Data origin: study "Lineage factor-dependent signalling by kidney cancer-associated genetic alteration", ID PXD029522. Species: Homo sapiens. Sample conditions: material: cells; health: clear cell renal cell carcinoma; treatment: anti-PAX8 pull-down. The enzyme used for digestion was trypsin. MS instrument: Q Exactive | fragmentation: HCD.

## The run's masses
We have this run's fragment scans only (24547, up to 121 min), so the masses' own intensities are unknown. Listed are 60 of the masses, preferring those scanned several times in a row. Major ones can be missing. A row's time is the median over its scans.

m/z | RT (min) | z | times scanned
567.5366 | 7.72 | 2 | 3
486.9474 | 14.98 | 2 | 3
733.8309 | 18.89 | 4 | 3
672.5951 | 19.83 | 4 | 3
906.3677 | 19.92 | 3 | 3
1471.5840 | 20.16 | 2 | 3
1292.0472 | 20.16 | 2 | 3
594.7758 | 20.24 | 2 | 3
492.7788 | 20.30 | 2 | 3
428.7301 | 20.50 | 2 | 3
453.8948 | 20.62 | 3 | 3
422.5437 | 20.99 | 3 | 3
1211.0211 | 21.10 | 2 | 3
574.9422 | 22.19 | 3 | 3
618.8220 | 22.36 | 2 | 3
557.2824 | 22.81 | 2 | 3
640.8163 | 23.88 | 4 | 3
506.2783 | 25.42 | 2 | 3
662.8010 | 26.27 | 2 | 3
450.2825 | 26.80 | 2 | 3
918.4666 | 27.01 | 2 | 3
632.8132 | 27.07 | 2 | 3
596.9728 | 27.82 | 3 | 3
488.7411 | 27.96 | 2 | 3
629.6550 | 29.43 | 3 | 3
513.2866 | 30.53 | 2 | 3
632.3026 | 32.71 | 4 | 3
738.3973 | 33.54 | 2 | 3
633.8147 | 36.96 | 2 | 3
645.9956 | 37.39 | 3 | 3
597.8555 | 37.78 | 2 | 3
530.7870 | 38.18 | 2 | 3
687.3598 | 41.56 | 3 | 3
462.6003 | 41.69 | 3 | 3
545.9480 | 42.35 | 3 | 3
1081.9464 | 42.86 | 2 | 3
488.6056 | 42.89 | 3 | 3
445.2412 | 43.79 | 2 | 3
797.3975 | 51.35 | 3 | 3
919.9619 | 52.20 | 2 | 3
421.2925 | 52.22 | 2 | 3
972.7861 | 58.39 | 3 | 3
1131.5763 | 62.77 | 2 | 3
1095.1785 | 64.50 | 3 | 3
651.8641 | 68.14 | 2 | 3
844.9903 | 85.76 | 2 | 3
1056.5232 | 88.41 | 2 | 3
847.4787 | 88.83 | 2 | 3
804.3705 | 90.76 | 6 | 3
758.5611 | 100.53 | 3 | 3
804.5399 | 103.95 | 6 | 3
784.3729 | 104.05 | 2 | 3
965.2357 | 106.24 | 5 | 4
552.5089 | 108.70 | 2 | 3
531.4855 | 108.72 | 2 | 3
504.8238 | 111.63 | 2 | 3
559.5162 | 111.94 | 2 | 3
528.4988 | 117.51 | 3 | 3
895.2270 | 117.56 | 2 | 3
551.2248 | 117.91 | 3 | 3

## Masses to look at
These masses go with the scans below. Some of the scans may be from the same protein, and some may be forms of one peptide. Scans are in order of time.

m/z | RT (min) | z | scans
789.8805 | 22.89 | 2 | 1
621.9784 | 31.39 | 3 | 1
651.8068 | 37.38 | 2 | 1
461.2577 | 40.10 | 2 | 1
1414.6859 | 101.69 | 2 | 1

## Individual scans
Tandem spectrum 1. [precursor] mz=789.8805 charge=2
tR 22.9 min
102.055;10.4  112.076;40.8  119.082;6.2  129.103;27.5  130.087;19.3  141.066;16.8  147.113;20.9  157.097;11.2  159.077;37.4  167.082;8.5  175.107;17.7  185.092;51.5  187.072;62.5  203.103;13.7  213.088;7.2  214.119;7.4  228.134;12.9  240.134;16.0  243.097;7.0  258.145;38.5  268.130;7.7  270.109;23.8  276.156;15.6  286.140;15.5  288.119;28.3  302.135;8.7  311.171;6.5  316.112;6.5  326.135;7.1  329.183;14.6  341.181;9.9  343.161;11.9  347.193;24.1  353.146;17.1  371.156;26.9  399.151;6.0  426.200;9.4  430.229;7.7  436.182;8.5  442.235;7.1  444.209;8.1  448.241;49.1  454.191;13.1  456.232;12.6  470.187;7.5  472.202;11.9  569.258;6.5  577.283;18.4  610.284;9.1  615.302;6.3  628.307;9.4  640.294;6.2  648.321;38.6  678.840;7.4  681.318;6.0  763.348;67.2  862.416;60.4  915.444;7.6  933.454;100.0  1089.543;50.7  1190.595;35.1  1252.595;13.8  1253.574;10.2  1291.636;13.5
Proposed sequence: GETTTK(fo)AVDAETAEK [0.90]
Source protein: Immunoglobulin G-binding protein G (spg, P06654, Streptococcus sp.), a common contaminant
Marked peaks: 933.454 is y9; 763.348 is y7; 187.072 is b2; 862.416 is y8; 185.092 is internal TT-H2O; 1089.543 is y10; 448.241 is y4; 648.321 is y6; 258.145 is y2-H2O; 159.077 is a2; 1190.595 is y11; 288.119 is b3; 129.103 is y1-H2O; 371.156 is b4-H2O; 347.193 is y3; 270.109 is b3-H2O; 147.113 is y1; 130.087 is y1-NH3; 577.283 is y5; 175.107 is internal TT-CO; 276.156 is y2; 286.140 is internal AVD; 329.183 is y3-H2O; 203.103 is internal TT; 1291.636 is y12; 228.134 is internal K(fo)A; 472.202 is b5-H2O; 102.055 is E immonium; 302.135 is internal AET; 430.229 is y4-H2O; 915.444 is y9-H2O; 316.112 is internal DAE

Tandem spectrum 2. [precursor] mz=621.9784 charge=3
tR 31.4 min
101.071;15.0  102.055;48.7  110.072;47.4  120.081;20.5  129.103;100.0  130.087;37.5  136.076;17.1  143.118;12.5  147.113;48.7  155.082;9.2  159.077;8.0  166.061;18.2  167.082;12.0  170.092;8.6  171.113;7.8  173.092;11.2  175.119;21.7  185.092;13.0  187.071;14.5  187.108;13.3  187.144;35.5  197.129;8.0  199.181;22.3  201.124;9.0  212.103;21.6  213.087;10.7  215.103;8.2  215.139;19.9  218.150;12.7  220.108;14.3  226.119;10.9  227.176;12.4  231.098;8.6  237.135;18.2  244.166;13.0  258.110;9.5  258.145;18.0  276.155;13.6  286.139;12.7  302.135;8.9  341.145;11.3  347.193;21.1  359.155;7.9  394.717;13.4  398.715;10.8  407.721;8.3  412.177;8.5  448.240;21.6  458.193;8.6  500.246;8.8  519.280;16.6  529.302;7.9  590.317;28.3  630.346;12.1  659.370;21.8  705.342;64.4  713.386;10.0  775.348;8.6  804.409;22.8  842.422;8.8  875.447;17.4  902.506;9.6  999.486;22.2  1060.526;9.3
Proposed sequence: TLKGETTT(fo)EAVDAATAEK [0.80]; alternatively TLKGETT(fo)TEAVDAATAEK [0.05]
Source protein: Immunoglobulin G-binding protein G (spg, P06654, Streptococcus sp.), a common contaminant
Marked peaks for the leading candidate: 129.103 is y1-H2O; 705.342 is y7; 102.055 is E immonium; 147.113 is y1; 130.087 is y1-NH3; 187.144 is a2; 590.317 is y6; 804.409 is y8; 448.240 is y4; 347.193 is y3; 215.139 is b2; 258.145 is y2-H2O; 875.447 is y9; 519.280 is y5; 276.155 is y2; 286.139 is internal AVD; 630.346 is b6; 713.386 is b7-H2O; 258.110 is internal DAA; 1060.526 is b10; 302.135 is internal TAE; 842.422 is b8-H2O; 197.129 is b2-H2O; 359.155 is internal DAAT; 529.302 is b5

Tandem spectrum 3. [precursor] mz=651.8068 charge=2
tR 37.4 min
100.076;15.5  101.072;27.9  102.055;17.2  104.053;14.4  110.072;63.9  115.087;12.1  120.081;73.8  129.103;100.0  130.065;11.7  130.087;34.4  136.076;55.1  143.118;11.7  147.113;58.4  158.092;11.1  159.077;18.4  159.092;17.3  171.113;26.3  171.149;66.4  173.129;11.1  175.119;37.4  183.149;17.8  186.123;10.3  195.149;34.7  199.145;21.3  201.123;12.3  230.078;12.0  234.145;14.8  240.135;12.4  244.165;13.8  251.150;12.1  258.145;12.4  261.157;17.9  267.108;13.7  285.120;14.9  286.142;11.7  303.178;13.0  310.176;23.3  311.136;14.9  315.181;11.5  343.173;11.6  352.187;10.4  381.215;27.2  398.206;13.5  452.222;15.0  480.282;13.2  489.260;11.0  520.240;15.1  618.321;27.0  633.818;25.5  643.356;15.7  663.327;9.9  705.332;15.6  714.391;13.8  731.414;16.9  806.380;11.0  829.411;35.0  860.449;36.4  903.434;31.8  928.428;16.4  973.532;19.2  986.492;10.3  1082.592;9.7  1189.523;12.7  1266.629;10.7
Proposed sequence: IGDGMN(deam)AYVAYK [0.99]
Source protein: Sorting nexin-1 (SNX1, Q13596)
Marked peaks: 129.103 is y1-H2O; 147.113 is y1; 136.076 is Y immonium; 829.411 is y7; 130.087 is y1-NH3; 381.215 is y3; 171.113 is b2; 310.176 is y2; 104.053 is M immonium; 714.391 is y6; 480.282 is y4; 1189.523 is y11; 258.145 is a3; 230.078 is internal GDG; 286.142 is b3; 143.118 is a2

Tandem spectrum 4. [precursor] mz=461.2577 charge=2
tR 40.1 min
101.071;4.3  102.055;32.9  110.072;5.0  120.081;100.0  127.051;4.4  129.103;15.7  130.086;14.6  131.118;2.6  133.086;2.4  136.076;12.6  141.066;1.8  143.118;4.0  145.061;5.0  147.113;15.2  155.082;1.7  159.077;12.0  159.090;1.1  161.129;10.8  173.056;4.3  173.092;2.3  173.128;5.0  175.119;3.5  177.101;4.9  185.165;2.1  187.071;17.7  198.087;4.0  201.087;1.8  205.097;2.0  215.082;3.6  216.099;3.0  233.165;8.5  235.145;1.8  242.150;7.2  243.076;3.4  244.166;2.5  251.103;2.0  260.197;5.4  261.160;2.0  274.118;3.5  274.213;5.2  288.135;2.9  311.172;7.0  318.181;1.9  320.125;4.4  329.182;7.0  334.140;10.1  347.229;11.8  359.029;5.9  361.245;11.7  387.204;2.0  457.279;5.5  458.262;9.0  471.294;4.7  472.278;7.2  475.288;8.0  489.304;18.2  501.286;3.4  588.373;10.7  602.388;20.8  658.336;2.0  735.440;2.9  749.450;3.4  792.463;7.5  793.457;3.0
Proposed sequence: DAFLNLTK [0.95]
Source protein: Toll-like receptor 7 (TLR7, Q9NYK1)
Marked peaks: 120.081 is F immonium; 187.071 is b2; 129.103 is y1-H2O; 147.113 is y1; 130.086 is y1-NH3; 159.077 is a2; 361.245 is y3; 588.373 is y5; 334.140 is b3; 458.262 is y4-NH3; 233.165 is internal FL-CO; 475.288 is y4; 311.172 is internal NLT-H2O; 329.182 is internal NLT; 457.279 is y4-H2O; 735.440 is y6; 261.160 is internal FL

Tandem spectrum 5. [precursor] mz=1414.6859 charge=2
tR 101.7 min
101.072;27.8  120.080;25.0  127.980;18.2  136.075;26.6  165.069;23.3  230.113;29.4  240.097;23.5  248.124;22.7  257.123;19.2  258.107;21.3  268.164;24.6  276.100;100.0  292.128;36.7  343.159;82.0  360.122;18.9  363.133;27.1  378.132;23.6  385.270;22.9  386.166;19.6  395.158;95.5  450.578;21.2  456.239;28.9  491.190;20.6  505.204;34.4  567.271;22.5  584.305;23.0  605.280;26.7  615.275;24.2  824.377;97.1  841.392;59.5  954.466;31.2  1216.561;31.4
Proposed sequence: LDNLQQEIDFLTALYQAELSQM(ox)QT [0.90]
Source protein: Keratin, type II cytoskeletal 1 (KRT1, P04264) (or a close relative), a common contaminant
Marked peaks: 276.100 is internal QM(ox); 824.377 is b7-NH3; 395.158 is y3; 343.159 is b3; 841.392 is b7; 292.128 is internal YQ; 505.204 is y4-H2O; 1216.561 is b10; 954.466 is b8; 230.113 is y2-H2O; 456.239 is b4; 101.072 is Q immonium; 363.133 is internal SQM(ox); 136.075 is Y immonium; 120.080 is F immonium; 378.132 is y3-NH3; 240.097 is internal QE-H2O; 584.305 is b5; 248.124 is y2; 567.271 is b5-NH3; 258.107 is internal QE; 491.190 is internal SQM(ox)Q; 386.166 is internal QQE; 257.123 is internal QQ

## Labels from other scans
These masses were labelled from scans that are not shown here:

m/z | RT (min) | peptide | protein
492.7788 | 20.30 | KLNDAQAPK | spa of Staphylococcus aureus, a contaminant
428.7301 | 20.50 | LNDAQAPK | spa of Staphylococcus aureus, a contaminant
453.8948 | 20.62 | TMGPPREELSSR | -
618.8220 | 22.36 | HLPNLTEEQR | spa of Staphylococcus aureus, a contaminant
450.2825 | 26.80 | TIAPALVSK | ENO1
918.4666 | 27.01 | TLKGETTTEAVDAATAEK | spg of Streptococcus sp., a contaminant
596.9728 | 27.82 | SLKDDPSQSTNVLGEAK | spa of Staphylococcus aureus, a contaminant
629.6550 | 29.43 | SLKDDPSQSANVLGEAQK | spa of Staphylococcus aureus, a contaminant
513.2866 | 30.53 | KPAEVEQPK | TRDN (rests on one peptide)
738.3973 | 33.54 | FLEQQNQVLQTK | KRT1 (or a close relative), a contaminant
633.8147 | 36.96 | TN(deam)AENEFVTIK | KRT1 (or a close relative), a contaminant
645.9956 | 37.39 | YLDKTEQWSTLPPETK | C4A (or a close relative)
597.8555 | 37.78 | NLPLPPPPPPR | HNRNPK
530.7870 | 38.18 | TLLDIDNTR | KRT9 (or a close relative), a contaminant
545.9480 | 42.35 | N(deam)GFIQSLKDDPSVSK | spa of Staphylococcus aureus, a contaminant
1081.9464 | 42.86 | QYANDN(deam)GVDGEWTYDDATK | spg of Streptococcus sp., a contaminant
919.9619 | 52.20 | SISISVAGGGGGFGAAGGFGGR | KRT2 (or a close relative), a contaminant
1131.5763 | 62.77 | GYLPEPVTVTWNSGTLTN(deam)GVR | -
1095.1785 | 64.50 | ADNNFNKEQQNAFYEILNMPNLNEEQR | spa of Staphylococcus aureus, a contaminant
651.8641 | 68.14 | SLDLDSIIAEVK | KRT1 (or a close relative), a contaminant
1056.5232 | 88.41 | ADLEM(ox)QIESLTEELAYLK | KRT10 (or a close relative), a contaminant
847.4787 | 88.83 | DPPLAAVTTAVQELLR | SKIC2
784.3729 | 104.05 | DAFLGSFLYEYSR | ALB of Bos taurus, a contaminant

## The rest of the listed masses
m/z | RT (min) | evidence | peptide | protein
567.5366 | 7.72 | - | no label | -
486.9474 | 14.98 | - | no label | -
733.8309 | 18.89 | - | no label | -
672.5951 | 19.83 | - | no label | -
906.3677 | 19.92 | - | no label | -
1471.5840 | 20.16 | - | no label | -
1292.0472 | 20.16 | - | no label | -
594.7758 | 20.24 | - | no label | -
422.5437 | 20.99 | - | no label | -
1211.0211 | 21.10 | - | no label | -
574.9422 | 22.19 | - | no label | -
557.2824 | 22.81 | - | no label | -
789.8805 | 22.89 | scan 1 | GETTTK(fo)AVDAETAEK | spg of Streptococcus sp., a contaminant
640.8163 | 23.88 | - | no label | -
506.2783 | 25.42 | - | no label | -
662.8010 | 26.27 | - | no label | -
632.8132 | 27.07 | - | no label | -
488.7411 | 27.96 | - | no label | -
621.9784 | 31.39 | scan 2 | TLKGETTT(fo)EAVDAATAEK (site uncertain) | spg of Streptococcus sp., a contaminant
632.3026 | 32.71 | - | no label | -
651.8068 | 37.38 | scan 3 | IGDGMN(deam)AYVAYK | SNX1
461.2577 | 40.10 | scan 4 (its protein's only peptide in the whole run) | DAFLNLTK | TLR7 (rests on one peptide)
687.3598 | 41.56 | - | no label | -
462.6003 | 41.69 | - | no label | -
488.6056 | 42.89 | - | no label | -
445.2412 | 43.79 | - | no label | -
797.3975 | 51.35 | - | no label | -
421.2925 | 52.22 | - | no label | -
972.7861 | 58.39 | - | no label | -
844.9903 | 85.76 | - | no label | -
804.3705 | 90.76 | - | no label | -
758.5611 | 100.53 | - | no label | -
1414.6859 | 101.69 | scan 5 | LDNLQQEIDFLTALYQAELSQM(ox)QT | KRT1 (or a close relative), a contaminant
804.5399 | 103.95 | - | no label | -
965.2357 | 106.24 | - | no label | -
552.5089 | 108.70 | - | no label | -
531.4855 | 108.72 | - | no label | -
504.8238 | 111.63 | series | likely an ethoxylated polymer, one of a series with steps of C2H4O | -
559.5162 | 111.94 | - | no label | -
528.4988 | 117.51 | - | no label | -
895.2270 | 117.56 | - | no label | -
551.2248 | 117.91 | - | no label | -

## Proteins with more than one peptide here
- Scans 1 and 2: 2 peptides of Immunoglobulin G-binding protein G (spg, P06654, Streptococcus sp.), a common contaminant. These scans cover residues 237-254 and 310-324 of its 448 residues.